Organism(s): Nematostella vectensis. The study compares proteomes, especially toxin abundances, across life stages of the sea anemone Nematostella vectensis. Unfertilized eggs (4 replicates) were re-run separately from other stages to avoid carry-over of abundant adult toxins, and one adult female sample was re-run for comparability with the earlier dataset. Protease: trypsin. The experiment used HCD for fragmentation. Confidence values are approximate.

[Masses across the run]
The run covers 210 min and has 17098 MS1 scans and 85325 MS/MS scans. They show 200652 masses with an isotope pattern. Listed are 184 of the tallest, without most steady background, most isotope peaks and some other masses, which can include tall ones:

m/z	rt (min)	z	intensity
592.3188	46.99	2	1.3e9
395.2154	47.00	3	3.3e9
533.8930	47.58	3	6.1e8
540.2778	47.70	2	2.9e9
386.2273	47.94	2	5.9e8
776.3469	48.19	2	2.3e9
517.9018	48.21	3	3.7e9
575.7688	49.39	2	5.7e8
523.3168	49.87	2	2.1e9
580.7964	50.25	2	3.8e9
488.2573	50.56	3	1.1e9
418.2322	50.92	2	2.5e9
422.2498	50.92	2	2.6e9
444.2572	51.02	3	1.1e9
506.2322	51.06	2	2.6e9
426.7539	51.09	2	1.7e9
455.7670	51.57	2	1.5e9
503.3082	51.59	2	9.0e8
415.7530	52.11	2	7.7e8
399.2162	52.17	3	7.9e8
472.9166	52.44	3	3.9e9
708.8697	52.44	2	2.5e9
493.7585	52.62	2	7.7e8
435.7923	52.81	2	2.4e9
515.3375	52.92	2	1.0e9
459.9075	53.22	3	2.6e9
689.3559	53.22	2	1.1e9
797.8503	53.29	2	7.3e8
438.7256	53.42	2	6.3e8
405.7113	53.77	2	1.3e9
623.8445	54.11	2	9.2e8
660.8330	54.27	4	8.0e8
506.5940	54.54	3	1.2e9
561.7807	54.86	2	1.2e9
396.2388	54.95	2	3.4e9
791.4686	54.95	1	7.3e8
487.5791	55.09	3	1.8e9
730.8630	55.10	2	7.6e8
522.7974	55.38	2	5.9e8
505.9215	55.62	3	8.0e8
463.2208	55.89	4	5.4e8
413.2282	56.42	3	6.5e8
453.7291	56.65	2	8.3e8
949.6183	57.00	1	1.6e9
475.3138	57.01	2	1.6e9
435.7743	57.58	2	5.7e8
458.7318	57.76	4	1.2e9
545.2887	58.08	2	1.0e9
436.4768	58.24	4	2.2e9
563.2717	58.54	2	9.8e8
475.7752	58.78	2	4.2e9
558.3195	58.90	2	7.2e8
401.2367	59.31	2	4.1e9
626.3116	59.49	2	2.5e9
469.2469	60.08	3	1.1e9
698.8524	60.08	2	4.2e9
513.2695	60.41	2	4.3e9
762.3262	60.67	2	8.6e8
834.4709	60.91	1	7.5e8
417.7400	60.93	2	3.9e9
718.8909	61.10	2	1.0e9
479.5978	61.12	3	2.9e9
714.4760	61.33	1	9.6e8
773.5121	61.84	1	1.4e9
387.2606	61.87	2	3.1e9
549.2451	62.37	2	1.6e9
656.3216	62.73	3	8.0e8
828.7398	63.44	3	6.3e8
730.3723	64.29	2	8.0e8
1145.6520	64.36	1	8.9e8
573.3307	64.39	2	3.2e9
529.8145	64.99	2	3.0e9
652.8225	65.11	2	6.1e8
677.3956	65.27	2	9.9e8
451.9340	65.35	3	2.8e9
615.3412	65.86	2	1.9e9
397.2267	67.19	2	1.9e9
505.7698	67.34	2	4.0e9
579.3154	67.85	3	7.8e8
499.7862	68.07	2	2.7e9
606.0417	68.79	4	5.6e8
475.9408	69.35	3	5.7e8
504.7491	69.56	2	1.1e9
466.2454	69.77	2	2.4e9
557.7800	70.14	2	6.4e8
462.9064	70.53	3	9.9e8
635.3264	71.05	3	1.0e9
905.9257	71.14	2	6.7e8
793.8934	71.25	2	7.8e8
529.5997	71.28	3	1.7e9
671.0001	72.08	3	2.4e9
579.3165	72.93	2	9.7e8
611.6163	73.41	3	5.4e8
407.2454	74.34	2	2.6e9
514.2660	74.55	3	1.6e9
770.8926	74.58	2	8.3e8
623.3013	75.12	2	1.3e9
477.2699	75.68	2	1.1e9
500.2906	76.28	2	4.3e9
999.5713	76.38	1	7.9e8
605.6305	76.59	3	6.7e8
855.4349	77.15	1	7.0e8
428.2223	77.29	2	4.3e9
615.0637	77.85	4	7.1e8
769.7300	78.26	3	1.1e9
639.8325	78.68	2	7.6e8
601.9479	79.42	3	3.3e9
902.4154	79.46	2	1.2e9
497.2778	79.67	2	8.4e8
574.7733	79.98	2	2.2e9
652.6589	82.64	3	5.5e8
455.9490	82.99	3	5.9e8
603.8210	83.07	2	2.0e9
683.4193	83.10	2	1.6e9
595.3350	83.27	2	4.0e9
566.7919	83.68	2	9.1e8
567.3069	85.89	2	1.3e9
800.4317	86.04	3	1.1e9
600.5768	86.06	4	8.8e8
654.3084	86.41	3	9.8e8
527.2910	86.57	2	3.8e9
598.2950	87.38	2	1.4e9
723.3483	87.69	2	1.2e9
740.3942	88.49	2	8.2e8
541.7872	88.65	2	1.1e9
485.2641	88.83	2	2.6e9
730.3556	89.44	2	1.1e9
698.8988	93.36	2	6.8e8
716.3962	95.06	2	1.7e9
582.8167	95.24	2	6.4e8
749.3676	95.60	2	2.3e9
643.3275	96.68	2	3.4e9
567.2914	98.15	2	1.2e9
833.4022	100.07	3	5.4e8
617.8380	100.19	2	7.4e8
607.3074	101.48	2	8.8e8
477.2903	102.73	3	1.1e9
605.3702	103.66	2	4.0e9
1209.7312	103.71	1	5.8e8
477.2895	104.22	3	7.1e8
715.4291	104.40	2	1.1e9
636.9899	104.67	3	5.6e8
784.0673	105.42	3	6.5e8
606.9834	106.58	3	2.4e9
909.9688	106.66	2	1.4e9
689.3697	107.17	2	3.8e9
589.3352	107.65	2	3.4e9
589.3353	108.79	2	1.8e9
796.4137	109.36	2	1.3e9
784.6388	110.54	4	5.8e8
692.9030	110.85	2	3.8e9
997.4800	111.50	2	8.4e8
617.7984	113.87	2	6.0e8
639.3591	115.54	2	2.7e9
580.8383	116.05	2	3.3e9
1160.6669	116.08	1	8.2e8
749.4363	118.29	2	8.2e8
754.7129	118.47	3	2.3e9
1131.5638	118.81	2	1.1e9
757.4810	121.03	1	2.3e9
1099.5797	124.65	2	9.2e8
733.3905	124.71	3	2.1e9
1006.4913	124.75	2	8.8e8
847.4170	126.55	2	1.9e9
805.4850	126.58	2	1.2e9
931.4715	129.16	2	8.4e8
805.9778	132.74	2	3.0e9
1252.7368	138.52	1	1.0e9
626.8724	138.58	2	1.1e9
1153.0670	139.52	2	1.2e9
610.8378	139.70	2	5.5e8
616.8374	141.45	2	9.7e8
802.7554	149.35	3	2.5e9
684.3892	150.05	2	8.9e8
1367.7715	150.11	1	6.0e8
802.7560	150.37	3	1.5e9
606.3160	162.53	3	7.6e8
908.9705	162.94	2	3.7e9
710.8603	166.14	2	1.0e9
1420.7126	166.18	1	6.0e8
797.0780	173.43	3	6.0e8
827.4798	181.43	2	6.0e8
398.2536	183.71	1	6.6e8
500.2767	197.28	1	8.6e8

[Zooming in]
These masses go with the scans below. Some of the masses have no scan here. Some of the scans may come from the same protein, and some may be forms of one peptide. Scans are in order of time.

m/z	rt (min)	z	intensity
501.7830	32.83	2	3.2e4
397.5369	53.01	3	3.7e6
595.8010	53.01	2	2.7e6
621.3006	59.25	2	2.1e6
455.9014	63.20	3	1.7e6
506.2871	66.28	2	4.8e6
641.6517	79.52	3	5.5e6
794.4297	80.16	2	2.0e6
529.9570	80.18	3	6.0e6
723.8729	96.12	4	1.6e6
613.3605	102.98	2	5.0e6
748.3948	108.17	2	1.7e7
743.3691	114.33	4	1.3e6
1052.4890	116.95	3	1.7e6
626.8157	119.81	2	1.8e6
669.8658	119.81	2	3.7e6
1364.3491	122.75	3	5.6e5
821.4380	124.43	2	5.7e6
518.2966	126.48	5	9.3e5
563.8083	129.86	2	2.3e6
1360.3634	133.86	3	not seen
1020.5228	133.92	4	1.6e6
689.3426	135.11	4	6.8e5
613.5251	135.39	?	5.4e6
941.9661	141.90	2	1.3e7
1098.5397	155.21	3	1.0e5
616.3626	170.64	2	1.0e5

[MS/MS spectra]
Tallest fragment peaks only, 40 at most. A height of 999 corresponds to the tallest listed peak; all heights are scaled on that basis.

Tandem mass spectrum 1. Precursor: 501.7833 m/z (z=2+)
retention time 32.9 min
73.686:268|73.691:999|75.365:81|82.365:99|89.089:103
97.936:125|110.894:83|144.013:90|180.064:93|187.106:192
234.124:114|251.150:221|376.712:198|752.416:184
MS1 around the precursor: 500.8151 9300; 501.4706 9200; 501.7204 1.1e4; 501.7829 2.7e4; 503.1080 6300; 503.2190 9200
What each peak is: no assignments
Suggested sequence: unidentified

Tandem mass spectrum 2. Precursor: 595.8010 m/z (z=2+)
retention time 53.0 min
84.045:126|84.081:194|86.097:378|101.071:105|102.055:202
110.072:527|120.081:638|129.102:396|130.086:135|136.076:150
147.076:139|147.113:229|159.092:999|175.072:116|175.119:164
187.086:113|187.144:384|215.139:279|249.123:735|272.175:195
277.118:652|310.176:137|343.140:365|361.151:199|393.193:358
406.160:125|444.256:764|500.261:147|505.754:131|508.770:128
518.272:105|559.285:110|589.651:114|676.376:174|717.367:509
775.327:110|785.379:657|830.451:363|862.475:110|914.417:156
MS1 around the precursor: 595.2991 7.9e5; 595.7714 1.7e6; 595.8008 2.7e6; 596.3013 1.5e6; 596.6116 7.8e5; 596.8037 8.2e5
What each peak is: y1 147.113 | y2 310.176 | y4 518.272 | y6 717.367 | y7 830.451 | y8++ 508.770 | b2 175.072 | b3 361.151 | y1-H2O 129.102 | y1-NH3 130.086 | y8-NH3++ 500.261 | b3-H2O 343.140 | a2 147.076 | Imm-Q-NH3 84.045 | Imm-K-NH3 84.081 | Imm-L/I 86.097 | Imm-Q 101.071 | Imm-H 110.072 | Imm-Y 136.076 | Imm-W 159.092
Suggested sequence: SSWLAQHAYK
Chance of being right: 0.99
Source protein: Trimethyllysine dioxygenase, mitochondrial (NEMVEDRAFT_v1g122521, A7SLB9)

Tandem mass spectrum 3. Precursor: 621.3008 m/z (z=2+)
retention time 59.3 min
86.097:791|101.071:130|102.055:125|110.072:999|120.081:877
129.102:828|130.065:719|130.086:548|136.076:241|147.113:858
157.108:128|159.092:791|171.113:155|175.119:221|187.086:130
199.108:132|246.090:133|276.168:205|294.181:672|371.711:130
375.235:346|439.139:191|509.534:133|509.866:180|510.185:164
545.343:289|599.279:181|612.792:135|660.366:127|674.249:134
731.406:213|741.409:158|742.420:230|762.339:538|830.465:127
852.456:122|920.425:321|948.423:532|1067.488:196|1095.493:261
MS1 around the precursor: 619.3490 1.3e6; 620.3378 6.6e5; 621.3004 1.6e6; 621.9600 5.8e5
What each peak is: y1 147.113 | y2 294.181 | b5 599.279 | b6 762.339 | b7 948.423 | b8 1095.493 | y1-H2O 129.102 | y1-NH3 130.086 | y2-H2O 276.168 | y8-H2O 1067.488 | a7 920.425 | parent-NH3++ 612.792 | Imm-E 102.055 | Imm-F 120.081 | Imm-Y 136.076 | Imm-W 159.092
Suggested sequence: RPESEYWFK
Chance of being right: 0.99
Source protein: Trimethyllysine dioxygenase, mitochondrial (NEMVEDRAFT_v1g122521, A7SLB9)

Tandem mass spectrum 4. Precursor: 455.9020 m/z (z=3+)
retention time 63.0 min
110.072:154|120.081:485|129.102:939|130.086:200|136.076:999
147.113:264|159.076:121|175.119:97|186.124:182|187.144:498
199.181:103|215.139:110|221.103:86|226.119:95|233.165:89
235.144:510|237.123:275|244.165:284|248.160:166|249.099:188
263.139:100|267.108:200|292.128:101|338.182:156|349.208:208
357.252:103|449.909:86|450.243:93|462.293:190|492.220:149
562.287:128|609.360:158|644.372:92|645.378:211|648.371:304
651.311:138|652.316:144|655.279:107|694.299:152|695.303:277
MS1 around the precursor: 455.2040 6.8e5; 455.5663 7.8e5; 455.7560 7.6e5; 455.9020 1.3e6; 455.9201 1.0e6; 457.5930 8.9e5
What each peak is: y1 147.113 | y2 248.160 | y3 349.208 | y4 462.293 | y5 609.360 | b2 267.108 | b5 492.220 | b6 655.279 | y1-H2O 129.102 | y1-NH3 130.086 | b2-H2O 249.099 | int. PGA 226.119 | int. GAY 292.128 | Imm-H 110.072 | Imm-F 120.081 | Imm-Y 136.076
Suggested sequence: EHPGAYTFLTTK via the M+1 peak
Chance of being right: 0.99
Source protein: Trimethyllysine dioxygenase, mitochondrial (NEMVEDRAFT_v1g122521, A7SLB9)

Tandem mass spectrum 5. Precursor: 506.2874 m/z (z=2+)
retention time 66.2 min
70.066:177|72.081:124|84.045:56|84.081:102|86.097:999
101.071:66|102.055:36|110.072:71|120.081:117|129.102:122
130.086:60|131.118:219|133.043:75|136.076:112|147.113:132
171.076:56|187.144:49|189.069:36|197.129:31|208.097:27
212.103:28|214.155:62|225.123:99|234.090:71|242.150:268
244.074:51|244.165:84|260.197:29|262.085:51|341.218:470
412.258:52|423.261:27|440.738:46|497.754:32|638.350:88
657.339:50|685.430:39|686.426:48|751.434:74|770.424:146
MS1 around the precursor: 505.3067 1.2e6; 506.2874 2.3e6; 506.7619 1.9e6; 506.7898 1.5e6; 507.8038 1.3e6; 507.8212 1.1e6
What each peak is: y1 147.113 | y2 244.165 | y3 341.218 | y4 412.258 | y6 657.339 | y7 770.424 | b2 242.150 | y1-H2O 129.102 | y1-NH3 130.086 | b2-NH3 225.123 | a2 214.155 | Imm-P 70.066 | Imm-Q-NH3 84.045 | Imm-K-NH3 84.081 | Imm-L/I 86.097 | Imm-Q 101.071
Suggested sequence: LQLNMAPPK
Chance of being right: 0.99
Source protein: Trimethyllysine dioxygenase, mitochondrial (NEMVEDRAFT_v1g122521, A7SLB9)

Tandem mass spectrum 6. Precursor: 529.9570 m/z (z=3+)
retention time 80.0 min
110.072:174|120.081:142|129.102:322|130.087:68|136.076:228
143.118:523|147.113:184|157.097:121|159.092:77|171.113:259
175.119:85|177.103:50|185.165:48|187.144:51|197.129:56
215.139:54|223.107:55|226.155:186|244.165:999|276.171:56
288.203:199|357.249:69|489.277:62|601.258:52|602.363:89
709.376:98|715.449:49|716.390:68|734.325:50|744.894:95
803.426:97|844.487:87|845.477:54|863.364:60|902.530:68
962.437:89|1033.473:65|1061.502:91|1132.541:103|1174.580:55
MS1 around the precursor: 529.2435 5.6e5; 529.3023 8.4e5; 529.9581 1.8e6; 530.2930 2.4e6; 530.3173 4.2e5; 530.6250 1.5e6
What each peak is: y1 147.113 | y2 244.165 | y3 357.249 | y8 902.530 | y12++ 709.376 | y13++ 744.894 | b2 171.113 | b9 1033.473 | b10 1132.541 | y1-H2O 129.102 | y1-NH3 130.087 | y2-H2O 226.155 | a2 143.118 | Imm-H 110.072 | Imm-F 120.081 | Imm-Y 136.076
Suggested sequence: VASYQHFAEVVIPK
Chance of being right: 0.99
Source protein: 1,4-alpha-glucan branching enzyme (NEMVEDRAFT_v1g165393, A7S1S6)

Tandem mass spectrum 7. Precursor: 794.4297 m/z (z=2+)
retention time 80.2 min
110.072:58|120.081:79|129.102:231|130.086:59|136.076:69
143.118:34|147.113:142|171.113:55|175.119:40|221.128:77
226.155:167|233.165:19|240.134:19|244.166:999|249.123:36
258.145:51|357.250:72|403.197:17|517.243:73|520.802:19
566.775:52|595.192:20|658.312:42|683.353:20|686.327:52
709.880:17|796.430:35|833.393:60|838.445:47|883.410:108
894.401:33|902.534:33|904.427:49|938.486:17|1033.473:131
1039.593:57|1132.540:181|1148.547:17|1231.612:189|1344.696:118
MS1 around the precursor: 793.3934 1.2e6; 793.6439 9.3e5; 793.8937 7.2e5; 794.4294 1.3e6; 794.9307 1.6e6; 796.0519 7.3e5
Same neutral mass as scan 6, in a different charge state and at about the same time. The peaks in common include scan 6's b2, b9, b10, y1, y2, y3 and y8.
What each peak is: y1 147.113 | y2 244.166 | y3 357.250 | y8 902.534 | y9 1039.593 | b2 171.113 | b3 258.145 | b6 686.327 | b7 833.393 | b8 904.427 | b9 1033.473 | b9++ 517.243 | b10 1132.540 | b10++ 566.775 | b11 1231.612 | b12 1344.696 | y1-H2O 129.102 | y1-NH3 130.086 | y2-H2O 226.155 | b3-H2O 240.134 | b4-H2O 403.197 | a2 143.118 | Imm-H 110.072 | Imm-F 120.081 | Imm-Y 136.076
Suggested sequence: VASYQHFAEVVIPK
Chance of being right: 0.99
Source protein: 1,4-alpha-glucan branching enzyme (NEMVEDRAFT_v1g165393, A7S1S6)

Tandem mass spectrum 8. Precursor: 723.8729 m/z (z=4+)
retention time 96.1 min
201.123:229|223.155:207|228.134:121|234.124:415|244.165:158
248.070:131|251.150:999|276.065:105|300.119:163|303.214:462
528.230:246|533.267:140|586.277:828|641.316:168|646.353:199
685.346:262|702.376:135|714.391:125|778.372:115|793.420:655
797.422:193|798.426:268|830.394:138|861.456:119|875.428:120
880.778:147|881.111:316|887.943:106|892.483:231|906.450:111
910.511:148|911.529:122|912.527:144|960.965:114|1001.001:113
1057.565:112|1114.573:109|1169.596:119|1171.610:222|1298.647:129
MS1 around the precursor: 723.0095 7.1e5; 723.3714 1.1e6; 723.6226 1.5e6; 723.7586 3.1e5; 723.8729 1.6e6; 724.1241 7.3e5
What each peak is: y2 303.214 | y4 533.267 | y5 646.353 | y6 793.420 | y7 892.483 | y10 1298.647 | y13++ 797.422 | y14++ 861.456 | y18++ 1114.573 | y22+++ 880.778 | b2 251.150 | b7 778.372 | y10-NH3++ 641.316 | a2 223.155 | int. PSD 300.119 | int. PSDLD 528.230 | y22+++ M+1 881.111
Suggested sequence: IHPSDLDIYDKPVVYNEVFLDDKR via the M+2 peak
Chance of being right: 0.90
Source protein: MICOS complex subunit (NEMVEDRAFT_v1g210155, A7SCI9)

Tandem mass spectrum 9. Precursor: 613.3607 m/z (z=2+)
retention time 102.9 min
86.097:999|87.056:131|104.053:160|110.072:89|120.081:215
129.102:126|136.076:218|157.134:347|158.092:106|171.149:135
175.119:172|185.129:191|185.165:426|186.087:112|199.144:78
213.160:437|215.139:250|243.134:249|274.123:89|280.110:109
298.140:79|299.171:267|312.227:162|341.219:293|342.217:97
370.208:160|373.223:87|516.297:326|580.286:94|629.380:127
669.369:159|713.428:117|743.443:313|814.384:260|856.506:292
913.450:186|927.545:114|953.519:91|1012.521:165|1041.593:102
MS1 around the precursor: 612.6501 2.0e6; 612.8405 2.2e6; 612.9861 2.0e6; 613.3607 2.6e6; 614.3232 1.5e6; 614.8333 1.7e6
What each peak is: y1 175.119 | y4 516.297 | y5 629.380 | y7 856.506 | y8 927.545 | y9 1041.593 | b2 185.129 | b3 299.171 | b4 370.208 | y1-NH3 158.092 | a2 157.134 | int. NA 186.087 | int. LNL 341.219 | Imm-L/I 86.097 | Imm-N 87.056 | Imm-M 104.053
Suggested sequence: ALNALNLPMIR
Chance of being right: 0.99
Source protein: 3-hydroxyisobutyryl-CoA hydrolase, mitochondrial (NEMVEDRAFT_v1g158887, A7RHZ5)
Likely also present: VIVVAYANYGR, 2+, precursor 612.84. Ions: b2 213.160 | b3 312.227 | y5 580.286 | y7 814.384 | y8 913.450 | y9 1012.521

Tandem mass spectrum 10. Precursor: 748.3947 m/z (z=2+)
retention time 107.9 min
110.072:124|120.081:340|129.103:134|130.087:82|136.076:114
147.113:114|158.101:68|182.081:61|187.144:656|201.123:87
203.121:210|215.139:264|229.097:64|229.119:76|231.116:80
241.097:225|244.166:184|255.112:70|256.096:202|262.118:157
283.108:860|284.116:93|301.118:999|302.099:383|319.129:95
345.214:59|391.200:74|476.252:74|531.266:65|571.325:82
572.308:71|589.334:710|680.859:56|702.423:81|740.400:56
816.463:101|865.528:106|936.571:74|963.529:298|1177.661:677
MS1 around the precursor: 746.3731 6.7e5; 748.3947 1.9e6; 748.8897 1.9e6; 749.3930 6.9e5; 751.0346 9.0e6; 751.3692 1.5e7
What each peak is: no assignments
Suggested sequence: no reliable match

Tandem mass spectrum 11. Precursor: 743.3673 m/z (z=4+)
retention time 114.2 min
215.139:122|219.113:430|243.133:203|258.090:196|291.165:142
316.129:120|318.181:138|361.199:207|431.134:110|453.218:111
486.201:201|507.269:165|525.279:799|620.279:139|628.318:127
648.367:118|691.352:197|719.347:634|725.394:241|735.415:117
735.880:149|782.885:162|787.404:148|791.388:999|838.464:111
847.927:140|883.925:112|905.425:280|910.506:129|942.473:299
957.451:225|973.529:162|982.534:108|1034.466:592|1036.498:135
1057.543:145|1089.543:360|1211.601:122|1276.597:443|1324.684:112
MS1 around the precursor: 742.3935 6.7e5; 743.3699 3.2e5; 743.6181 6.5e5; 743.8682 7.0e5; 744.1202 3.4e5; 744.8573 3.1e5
What each peak is: y3 291.165 | y5 525.279 | y7 725.394 | y10 982.534 | y12 1211.601 | y13 1324.684 | y15++ 791.388 | y16++ 847.927 | b5 620.279 | b6 719.347 | b7 905.425 | b7++ 453.218 | b8 1034.466 | b10 1276.597 | y5-H2O 507.269 | a6 691.352 | int. EL-CO 215.139 | int. EL 243.133 | int. PC[Carbamidomethyl] 258.090 | int. WE 316.129 | int. PC[Carbamidomethyl]LD 486.201
Suggested sequence: RNEYGVWELEIPC[Carbamidomethyl]LDNGSLSIPHGSK
Chance of being right: 0.99
Source protein: 1,4-alpha-glucan branching enzyme (NEMVEDRAFT_v1g165393, A7S1S6)

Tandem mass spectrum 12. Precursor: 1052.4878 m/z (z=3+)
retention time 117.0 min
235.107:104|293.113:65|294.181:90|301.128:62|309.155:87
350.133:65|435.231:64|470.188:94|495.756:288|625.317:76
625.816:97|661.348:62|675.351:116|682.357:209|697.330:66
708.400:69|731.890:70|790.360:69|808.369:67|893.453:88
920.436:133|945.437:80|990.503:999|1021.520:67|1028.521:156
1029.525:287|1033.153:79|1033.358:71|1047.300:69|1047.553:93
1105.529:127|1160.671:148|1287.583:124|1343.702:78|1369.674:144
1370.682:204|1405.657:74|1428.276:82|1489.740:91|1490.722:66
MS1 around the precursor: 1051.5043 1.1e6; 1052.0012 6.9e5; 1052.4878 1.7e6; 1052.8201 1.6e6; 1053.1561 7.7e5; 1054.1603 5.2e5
What each peak is: y2 294.181 | y5 682.357 | y7 893.453 | y8 990.503 | y8++ 495.756 | y9 1105.529 | y11 1405.657 | b2 235.107 | b12 1287.583 | int. YE 293.113 | int. NW 301.128 | int. PPN 309.155 | int. YEG 350.133 | int. PQDE 470.188 | int. PPNPYQ 697.330
Suggested sequence: YAAPPQDETNTVYEGINWDPPNPYQFK via the M+1 peak
Chance of being right: 0.90
Source protein: 1,4-alpha-glucan branching enzyme (NEMVEDRAFT_v1g165393, A7S1S6)

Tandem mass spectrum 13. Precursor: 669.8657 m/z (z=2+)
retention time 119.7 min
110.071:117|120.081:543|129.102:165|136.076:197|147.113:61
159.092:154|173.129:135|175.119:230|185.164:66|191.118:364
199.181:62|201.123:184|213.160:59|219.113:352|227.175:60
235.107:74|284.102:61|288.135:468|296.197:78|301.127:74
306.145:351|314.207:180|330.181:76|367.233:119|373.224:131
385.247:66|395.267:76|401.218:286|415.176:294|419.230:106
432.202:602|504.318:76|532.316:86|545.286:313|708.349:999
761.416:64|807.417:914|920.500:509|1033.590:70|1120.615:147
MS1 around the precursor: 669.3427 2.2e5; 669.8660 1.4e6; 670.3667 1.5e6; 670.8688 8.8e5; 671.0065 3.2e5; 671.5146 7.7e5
What each peak is: y1 175.119 | y3 432.202 | y4 545.286 | y5 708.349 | y6 807.417 | y7 920.500 | y8 1033.590 | y9 1120.615 | b2 219.113 | b3 306.145 | b4 419.230 | b5 532.316 | y3-NH3 415.176 | b3-H2O 288.135 | b4-H2O 401.218 | a2 191.118 | a5 504.318 | int. SL-CO 173.129 | int. LV-CO 185.164 | int. LL-CO 199.181 | int. SL 201.123 | int. LV 213.160 | int. LL 227.175 | int. FS 235.107 | int. SLL-H2O 296.197 | int. SLL 314.207 | Imm-F 120.081 | Imm-Y 136.076
Suggested sequence: AFSLLVYIPC[Carbamidomethyl]R
Chance of being right: 0.99
Source protein: 1,4-alpha-glucan branching enzyme (NEMVEDRAFT_v1g165393, A7S1S6)

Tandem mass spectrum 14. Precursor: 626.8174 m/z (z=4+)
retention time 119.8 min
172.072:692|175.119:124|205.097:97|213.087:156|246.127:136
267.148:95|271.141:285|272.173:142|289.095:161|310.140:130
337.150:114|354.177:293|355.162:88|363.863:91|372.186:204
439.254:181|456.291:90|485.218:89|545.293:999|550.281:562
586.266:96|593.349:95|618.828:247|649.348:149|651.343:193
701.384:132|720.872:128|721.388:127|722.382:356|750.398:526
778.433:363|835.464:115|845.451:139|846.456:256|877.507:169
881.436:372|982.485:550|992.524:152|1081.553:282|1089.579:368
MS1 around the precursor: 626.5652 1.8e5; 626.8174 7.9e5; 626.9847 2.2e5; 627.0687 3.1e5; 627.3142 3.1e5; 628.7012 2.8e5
What each peak is: y1 175.119 | y2 272.173 | y4 456.291 | y5 593.349 | y8 778.433 | y9 877.507 | y9++ 439.254 | y10 992.524 | y11 1089.579 | y11++ 545.293 | y11+++ 363.863 | y12++ 618.828 | y14++ 720.872 | y19+++ 651.343
Suggested sequence: TTFAMPETAIGFFPDVGGAHALPR via the M+1 peak
Chance of being right: 0.90
Source protein: 3-hydroxyisobutyryl-CoA hydrolase, mitochondrial (NEMVEDRAFT_v1g158887, A7RHZ5)

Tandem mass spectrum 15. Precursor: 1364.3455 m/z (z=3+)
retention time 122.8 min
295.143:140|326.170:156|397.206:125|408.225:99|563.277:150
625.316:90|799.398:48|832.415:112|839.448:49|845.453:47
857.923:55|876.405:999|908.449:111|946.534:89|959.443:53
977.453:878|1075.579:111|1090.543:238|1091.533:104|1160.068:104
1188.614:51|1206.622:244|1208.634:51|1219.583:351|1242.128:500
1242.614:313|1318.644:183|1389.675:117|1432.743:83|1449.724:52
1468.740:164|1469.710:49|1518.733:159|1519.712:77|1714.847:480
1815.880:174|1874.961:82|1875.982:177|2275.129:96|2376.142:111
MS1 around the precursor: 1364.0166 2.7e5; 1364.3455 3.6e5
What each peak is: y5 563.277 | y8 876.405 | y9 977.453 | y10 1090.543 | y11 1219.583 | y12 1318.644 | y13 1389.675 | y14 1518.733 | y16 1714.847 | y16++ 857.923 | y17 1815.880 | y17++ 908.449 | b2 295.143 | b3 408.225 | b8 946.534 | b9 1075.579 | b10 1206.622 | b12 1432.743 | b16 1874.961 | b20 2275.129 | b21 2376.142 | y9-H2O 959.443 | b10-H2O 1188.614 | int. PVE 326.170 | int. PVEA 397.206 | int. PVEAVE 625.316
Suggested sequence: FFIVDKPVEMPETELVN[Deamidated]EGVTPVEAVEITPSESQNSK via the M+1 peak
Chance of being right: 0.45
Next best: FFIVDKPVEMPETELVNEGVTPVEAVEITPSESQNSK via the M+2 peak (0.40)
The extra dalton could be deamidation or an isotope peak.
Source protein: MICOS complex subunit (NEMVEDRAFT_v1g210155, A7SCI9)

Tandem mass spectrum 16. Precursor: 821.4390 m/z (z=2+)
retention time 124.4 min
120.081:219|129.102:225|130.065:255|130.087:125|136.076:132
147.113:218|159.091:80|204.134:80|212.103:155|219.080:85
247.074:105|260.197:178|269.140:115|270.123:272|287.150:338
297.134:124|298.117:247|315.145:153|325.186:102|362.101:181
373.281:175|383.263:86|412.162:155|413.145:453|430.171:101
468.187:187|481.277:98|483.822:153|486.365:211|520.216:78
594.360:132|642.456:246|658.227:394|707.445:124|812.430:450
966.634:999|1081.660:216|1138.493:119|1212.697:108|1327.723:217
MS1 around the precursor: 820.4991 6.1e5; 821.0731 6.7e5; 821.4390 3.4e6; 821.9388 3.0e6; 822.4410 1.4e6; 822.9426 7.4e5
What each peak is: y1 147.113 | y2 260.197 | y3 373.281 | y4 486.365 | y6 642.456 | y9 966.634 | y9++ 483.822 | y10 1081.660 | y11 1212.697 | y12 1327.723 | b2 315.145 | b3 430.171 | y1-H2O 129.102 | y1-NH3 130.087 | b2-H2O 297.134 | b2-NH3 298.117 | b3-H2O 412.162 | b3-NH3 413.145 | b5-H2O 658.227 | b10-H2O 1138.493 | a2 287.150 | parent-H2O++ 812.430 | int. PN 212.103 | int. DM-CO 219.080 | int. DM 247.074 | int. PNI 325.186 | int. DMD 362.101 | int. IGVI 383.263 | int. PNIGV 481.277 | int. PNIGVI 594.360 | Imm-W 159.091
Suggested sequence: QWDMDPNIGVILIK
Chance of being right: 0.99
Source protein: 3-hydroxyisobutyryl-CoA hydrolase, mitochondrial (NEMVEDRAFT_v1g158887, A7RHZ5)

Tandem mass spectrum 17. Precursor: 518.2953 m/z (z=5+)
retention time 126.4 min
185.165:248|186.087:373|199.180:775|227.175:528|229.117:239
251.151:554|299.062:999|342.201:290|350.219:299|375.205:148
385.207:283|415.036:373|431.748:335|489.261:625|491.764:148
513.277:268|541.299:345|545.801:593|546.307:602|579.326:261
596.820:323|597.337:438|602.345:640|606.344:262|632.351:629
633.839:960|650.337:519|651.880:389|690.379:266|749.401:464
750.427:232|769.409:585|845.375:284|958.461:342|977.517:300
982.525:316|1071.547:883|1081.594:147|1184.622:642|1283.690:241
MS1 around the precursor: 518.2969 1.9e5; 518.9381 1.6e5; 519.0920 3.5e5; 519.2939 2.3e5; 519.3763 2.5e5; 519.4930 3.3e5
What each peak is: y5 513.277 | y6 650.337 | y7 749.401 | y7++ 375.205 | y8++ 431.748 | y9 977.517 | y9++ 489.261 | y10++ 545.801 | y11++ 602.345 | y12++ 651.880 | b2 227.175 | b10 1071.547 | b11 1184.622 | b12 1283.690 | a2 199.180 | int. ID 229.117 | int. LID 342.201 | int. IVH 350.219 | y10++ M+1 546.307
Suggested sequence: LLIDTAHSYGIVVLLDIVHSHAAK via the M+2 peak
Chance of being right: 0.90
Source protein: 1,4-alpha-glucan branching enzyme (NEMVEDRAFT_v1g165393, A7S1S6)

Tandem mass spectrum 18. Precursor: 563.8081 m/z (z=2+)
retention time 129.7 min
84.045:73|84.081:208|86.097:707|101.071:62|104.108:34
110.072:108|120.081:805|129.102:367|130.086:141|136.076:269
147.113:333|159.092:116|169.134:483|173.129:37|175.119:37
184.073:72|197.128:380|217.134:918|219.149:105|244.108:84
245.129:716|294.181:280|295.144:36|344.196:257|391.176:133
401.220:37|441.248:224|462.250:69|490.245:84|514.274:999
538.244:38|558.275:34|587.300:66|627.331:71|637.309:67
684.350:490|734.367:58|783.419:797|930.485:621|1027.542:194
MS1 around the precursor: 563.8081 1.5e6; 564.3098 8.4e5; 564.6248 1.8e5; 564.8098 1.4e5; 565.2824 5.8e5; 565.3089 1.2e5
What each peak is: y1 147.113 | y2 294.181 | y3 441.248 | y4 627.331 | y5 684.350 | y6 783.419 | y7 930.485 | y8 1027.542 | y8++ 514.274 | b2 197.128 | b3 344.196 | y1-H2O 129.102 | y1-NH3 130.086 | a2 169.134 | int. PF-CO 217.134 | int. GW 244.108 | int. PF 245.129 | int. FF 295.144 | int. GWF 391.176 | int. PFVG 401.220 | int. FVGW 490.245 | int. GWFF 538.244 | int. PFVGW 587.300 | int. PFVGWF 734.367 | Imm-K-NH3 84.081 | Imm-F 120.081 | Imm-W 159.092
Suggested sequence: VPFVGWFFK
Chance of being right: 0.99
Source protein: MICOS complex subunit (NEMVEDRAFT_v1g210155, A7SCI9)

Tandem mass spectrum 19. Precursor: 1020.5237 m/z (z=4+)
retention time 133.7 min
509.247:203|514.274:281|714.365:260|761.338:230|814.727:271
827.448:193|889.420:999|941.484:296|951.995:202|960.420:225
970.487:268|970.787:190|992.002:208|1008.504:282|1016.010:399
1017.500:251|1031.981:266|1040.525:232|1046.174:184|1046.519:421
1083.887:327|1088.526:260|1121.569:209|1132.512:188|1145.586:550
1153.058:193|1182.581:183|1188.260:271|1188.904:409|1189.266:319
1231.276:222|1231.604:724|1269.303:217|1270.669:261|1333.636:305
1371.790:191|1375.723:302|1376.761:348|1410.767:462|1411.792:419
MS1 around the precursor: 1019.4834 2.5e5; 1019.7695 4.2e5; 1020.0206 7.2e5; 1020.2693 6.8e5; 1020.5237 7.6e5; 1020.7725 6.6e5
What each peak is: y4 514.274 | y6 761.338 | y8 1017.500 | y8++ 509.247 | y9 1132.512 | y17++ 1031.981 | y18++ 1088.526 | y22++ 1333.636 | y22+++ 889.420 | y26+++ 1046.174 | y27+++ 1083.887 | y28+++ 1121.569 | y31+++ 1231.276 | b7 714.365 | b8 827.448 | b13 1410.767 | b31+++ 1188.260 | y31+++ M+1 1231.604
Suggested sequence: ISALEEALLNLKDPQHQIVQDVLNDFDKQC[Carbamidomethyl]SPNQR via the M+3 peak
Chance of being right: 0.85
Next best: anything else (0.15)
Source protein: 3-hydroxyisobutyryl-CoA hydrolase, mitochondrial (NEMVEDRAFT_v1g158887, A7RHZ5)

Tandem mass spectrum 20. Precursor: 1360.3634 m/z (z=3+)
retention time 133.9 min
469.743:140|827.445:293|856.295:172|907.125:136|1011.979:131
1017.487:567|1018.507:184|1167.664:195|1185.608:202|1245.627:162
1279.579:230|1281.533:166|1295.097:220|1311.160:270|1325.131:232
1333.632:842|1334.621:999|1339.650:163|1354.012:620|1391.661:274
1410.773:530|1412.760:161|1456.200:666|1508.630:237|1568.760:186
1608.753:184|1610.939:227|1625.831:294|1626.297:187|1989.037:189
What each peak is: y8 1017.487 | y10 1279.579 | y12 1508.630 | y22++ 1333.632 | y26++ 1568.760 | b8 827.445 | b11 1167.664 | b13 1410.773 | y22-NH3++ 1325.131
Suggested sequence: ISALEEALLNLKDPQHQIVQDVLNDFDKQC[Carbamidomethyl]SPNQR via the M+3 peak
Chance of being right: 0.60
Next best: anything else (0.40)
Source protein: 3-hydroxyisobutyryl-CoA hydrolase, mitochondrial (NEMVEDRAFT_v1g158887, A7RHZ5), if the peptide is right

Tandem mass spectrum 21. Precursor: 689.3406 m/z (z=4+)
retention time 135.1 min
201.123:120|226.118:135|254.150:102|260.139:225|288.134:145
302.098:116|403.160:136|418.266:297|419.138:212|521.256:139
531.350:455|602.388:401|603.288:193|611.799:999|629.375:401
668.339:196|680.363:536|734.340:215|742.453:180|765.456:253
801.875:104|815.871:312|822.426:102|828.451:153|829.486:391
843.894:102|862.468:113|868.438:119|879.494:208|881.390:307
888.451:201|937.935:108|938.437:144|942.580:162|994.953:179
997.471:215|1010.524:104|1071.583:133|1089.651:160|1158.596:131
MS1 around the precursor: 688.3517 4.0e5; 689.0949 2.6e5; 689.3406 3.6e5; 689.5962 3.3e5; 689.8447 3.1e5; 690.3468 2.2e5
What each peak is: y4 418.266 | y5 531.350 | y6 602.388 | y7 765.456 | y8 879.494 | b3 302.098 | b12++ 734.340 | b13++ 815.871 | b14++ 881.390 | b15++ 937.935 | b16++ 994.953 | y4-NH3++ 201.123 | y8-NH3 862.468 | b15++ M+1 938.437
Suggested sequence: GEDLTKDFFREEYMLNYAIGTLK via the M+1 peak
Chance of being right: 0.90
Source protein: 3-hydroxyisobutyryl-CoA hydrolase, mitochondrial (NEMVEDRAFT_v1g158887, A7RHZ5)

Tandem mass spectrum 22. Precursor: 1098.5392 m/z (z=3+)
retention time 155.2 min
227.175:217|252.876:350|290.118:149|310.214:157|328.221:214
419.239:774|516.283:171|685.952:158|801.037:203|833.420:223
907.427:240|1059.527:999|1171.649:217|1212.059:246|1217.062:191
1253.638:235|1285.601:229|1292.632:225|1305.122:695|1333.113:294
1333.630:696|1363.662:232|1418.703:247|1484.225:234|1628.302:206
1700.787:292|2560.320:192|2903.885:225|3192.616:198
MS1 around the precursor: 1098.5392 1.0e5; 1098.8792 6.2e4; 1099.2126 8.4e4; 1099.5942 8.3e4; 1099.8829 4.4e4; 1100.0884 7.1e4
What each peak is: y3 419.239 | y6 833.420 | y8 1059.527 | y14 1700.787 | y15++ 907.427 | y23++ 1333.113 | b2 227.175 | b3 328.221 | b5 516.283 | b3-H2O 310.214 | int. TMG 290.118
Suggested sequence: LITMGLGGEAYLNFIGNEFGHPEWLDFPR
Chance of being right: 0.90
Source protein: 1,4-alpha-glucan branching enzyme (NEMVEDRAFT_v1g165393, A7S1S6)

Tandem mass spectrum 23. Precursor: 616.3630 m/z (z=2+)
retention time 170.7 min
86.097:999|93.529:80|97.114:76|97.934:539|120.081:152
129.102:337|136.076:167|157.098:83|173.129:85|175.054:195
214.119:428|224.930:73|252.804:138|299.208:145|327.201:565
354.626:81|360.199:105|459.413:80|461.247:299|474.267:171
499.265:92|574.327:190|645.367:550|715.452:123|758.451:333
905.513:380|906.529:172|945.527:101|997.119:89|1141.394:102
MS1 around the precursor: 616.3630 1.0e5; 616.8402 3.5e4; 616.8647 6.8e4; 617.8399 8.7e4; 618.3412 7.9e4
What each peak is: y3 360.199 | y4 461.247 | y5 574.327 | y6 645.367 | y7 758.451 | y8 905.513 | b1 157.098 | b2 214.119 | b3 327.201 | b4 474.267 | a1 129.102 | a3 299.208 | Imm-L/I 86.097 | Imm-F 120.081
Suggested sequence: [Carbamyl]-LGLFLALTGQR
Chance of being right: 0.90
Source protein: 3-hydroxyisobutyryl-CoA hydrolase, mitochondrial (NEMVEDRAFT_v1g158887, A7RHZ5)

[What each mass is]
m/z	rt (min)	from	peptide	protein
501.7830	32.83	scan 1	unassigned	-
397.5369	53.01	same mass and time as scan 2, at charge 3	SSWLAQHAYK	Trimethyllysine dioxygenase, mitochondrial (A7SLB9)
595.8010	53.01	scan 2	SSWLAQHAYK	Trimethyllysine dioxygenase, mitochondrial (A7SLB9)
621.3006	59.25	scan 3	RPESEYWFK	Trimethyllysine dioxygenase, mitochondrial (A7SLB9)
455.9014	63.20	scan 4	EHPGAYTFLTTK via the M+1 peak	Trimethyllysine dioxygenase, mitochondrial (A7SLB9)
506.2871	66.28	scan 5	LQLNMAPPK	Trimethyllysine dioxygenase, mitochondrial (A7SLB9)
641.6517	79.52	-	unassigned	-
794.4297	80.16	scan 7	VASYQHFAEVVIPK	1,4-alpha-glucan branching enzyme (A7S1S6)
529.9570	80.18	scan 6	VASYQHFAEVVIPK	1,4-alpha-glucan branching enzyme (A7S1S6)
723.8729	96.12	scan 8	IHPSDLDIYDKPVVYNEVFLDDKR via the M+2 peak	MICOS complex subunit (A7SCI9)
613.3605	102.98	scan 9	ALNALNLPMIR	3-hydroxyisobutyryl-CoA hydrolase, mitochondrial (A7RHZ5)
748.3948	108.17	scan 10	unassigned	-
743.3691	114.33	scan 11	RNEYGVWELEIPC[Carbamidomethyl]LDNGSLSIPHGSK	1,4-alpha-glucan branching enzyme (A7S1S6)
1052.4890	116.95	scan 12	YAAPPQDETNTVYEGINWDPPNPYQFK via the M+1 peak	1,4-alpha-glucan branching enzyme (A7S1S6)
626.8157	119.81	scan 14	TTFAMPETAIGFFPDVGGAHALPR via the M+1 peak	3-hydroxyisobutyryl-CoA hydrolase, mitochondrial (A7RHZ5)
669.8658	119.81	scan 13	AFSLLVYIPC[Carbamidomethyl]R	1,4-alpha-glucan branching enzyme (A7S1S6)
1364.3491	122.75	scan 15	FFIVDKPVEMPETELVN[Deamidated]EGVTPVEAVEITPSESQNSK via the M+1 peak (uncertain)	MICOS complex subunit (A7SCI9)
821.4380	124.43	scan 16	QWDMDPNIGVILIK	3-hydroxyisobutyryl-CoA hydrolase, mitochondrial (A7RHZ5)
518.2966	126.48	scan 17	LLIDTAHSYGIVVLLDIVHSHAAK via the M+2 peak	1,4-alpha-glucan branching enzyme (A7S1S6)
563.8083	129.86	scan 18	VPFVGWFFK	MICOS complex subunit (A7SCI9)
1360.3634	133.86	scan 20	ISALEEALLNLKDPQHQIVQDVLNDFDKQC[Carbamidomethyl]SPNQR via the M+3 peak (uncertain)	3-hydroxyisobutyryl-CoA hydrolase, mitochondrial (A7RHZ5), if the peptide is right
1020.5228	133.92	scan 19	ISALEEALLNLKDPQHQIVQDVLNDFDKQC[Carbamidomethyl]SPNQR via the M+3 peak	3-hydroxyisobutyryl-CoA hydrolase, mitochondrial (A7RHZ5)
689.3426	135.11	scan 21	GEDLTKDFFREEYMLNYAIGTLK via the M+1 peak	3-hydroxyisobutyryl-CoA hydrolase, mitochondrial (A7RHZ5)
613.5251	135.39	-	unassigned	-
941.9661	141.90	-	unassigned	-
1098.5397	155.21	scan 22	LITMGLGGEAYLNFIGNEFGHPEWLDFPR	1,4-alpha-glucan branching enzyme (A7S1S6)
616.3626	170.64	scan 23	[Carbamyl]-LGLFLALTGQR	3-hydroxyisobutyryl-CoA hydrolase, mitochondrial (A7RHZ5)

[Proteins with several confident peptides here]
- Scans 2, 3, 4 and 5: 4 peptides of Trimethyllysine dioxygenase, mitochondrial (NEMVEDRAFT_v1g122521, A7SLB9). These scans cover residues 30-38, 60-69, 217-228 and 294-302 of its 337 residues.
- Scans 6, 7, 11, 12, 13, 17 and 22: 6 peptides of 1,4-alpha-glucan branching enzyme (NEMVEDRAFT_v1g165393, A7S1S6). These scans cover residues 95-120, 142-168, 194-207, 252-275, 506-534 and 661-671 of its 686 residues.
- Scans 8, 15 and 18: 3 peptides of MICOS complex subunit (NEMVEDRAFT_v1g210155, A7SCI9). These scans cover residues 36-59, 209-245 and 260-268 of its 336 residues.
- Scans 9, 14, 16, 19, 21 and 23: 6 peptides of 3-hydroxyisobutyryl-CoA hydrolase, mitochondrial (NEMVEDRAFT_v1g158887, A7RHZ5). These scans cover residues 56-66, 74-87, 110-132, 163-186, 191-201 and 222-256 of its 384 residues. Scan 20 may belong here too.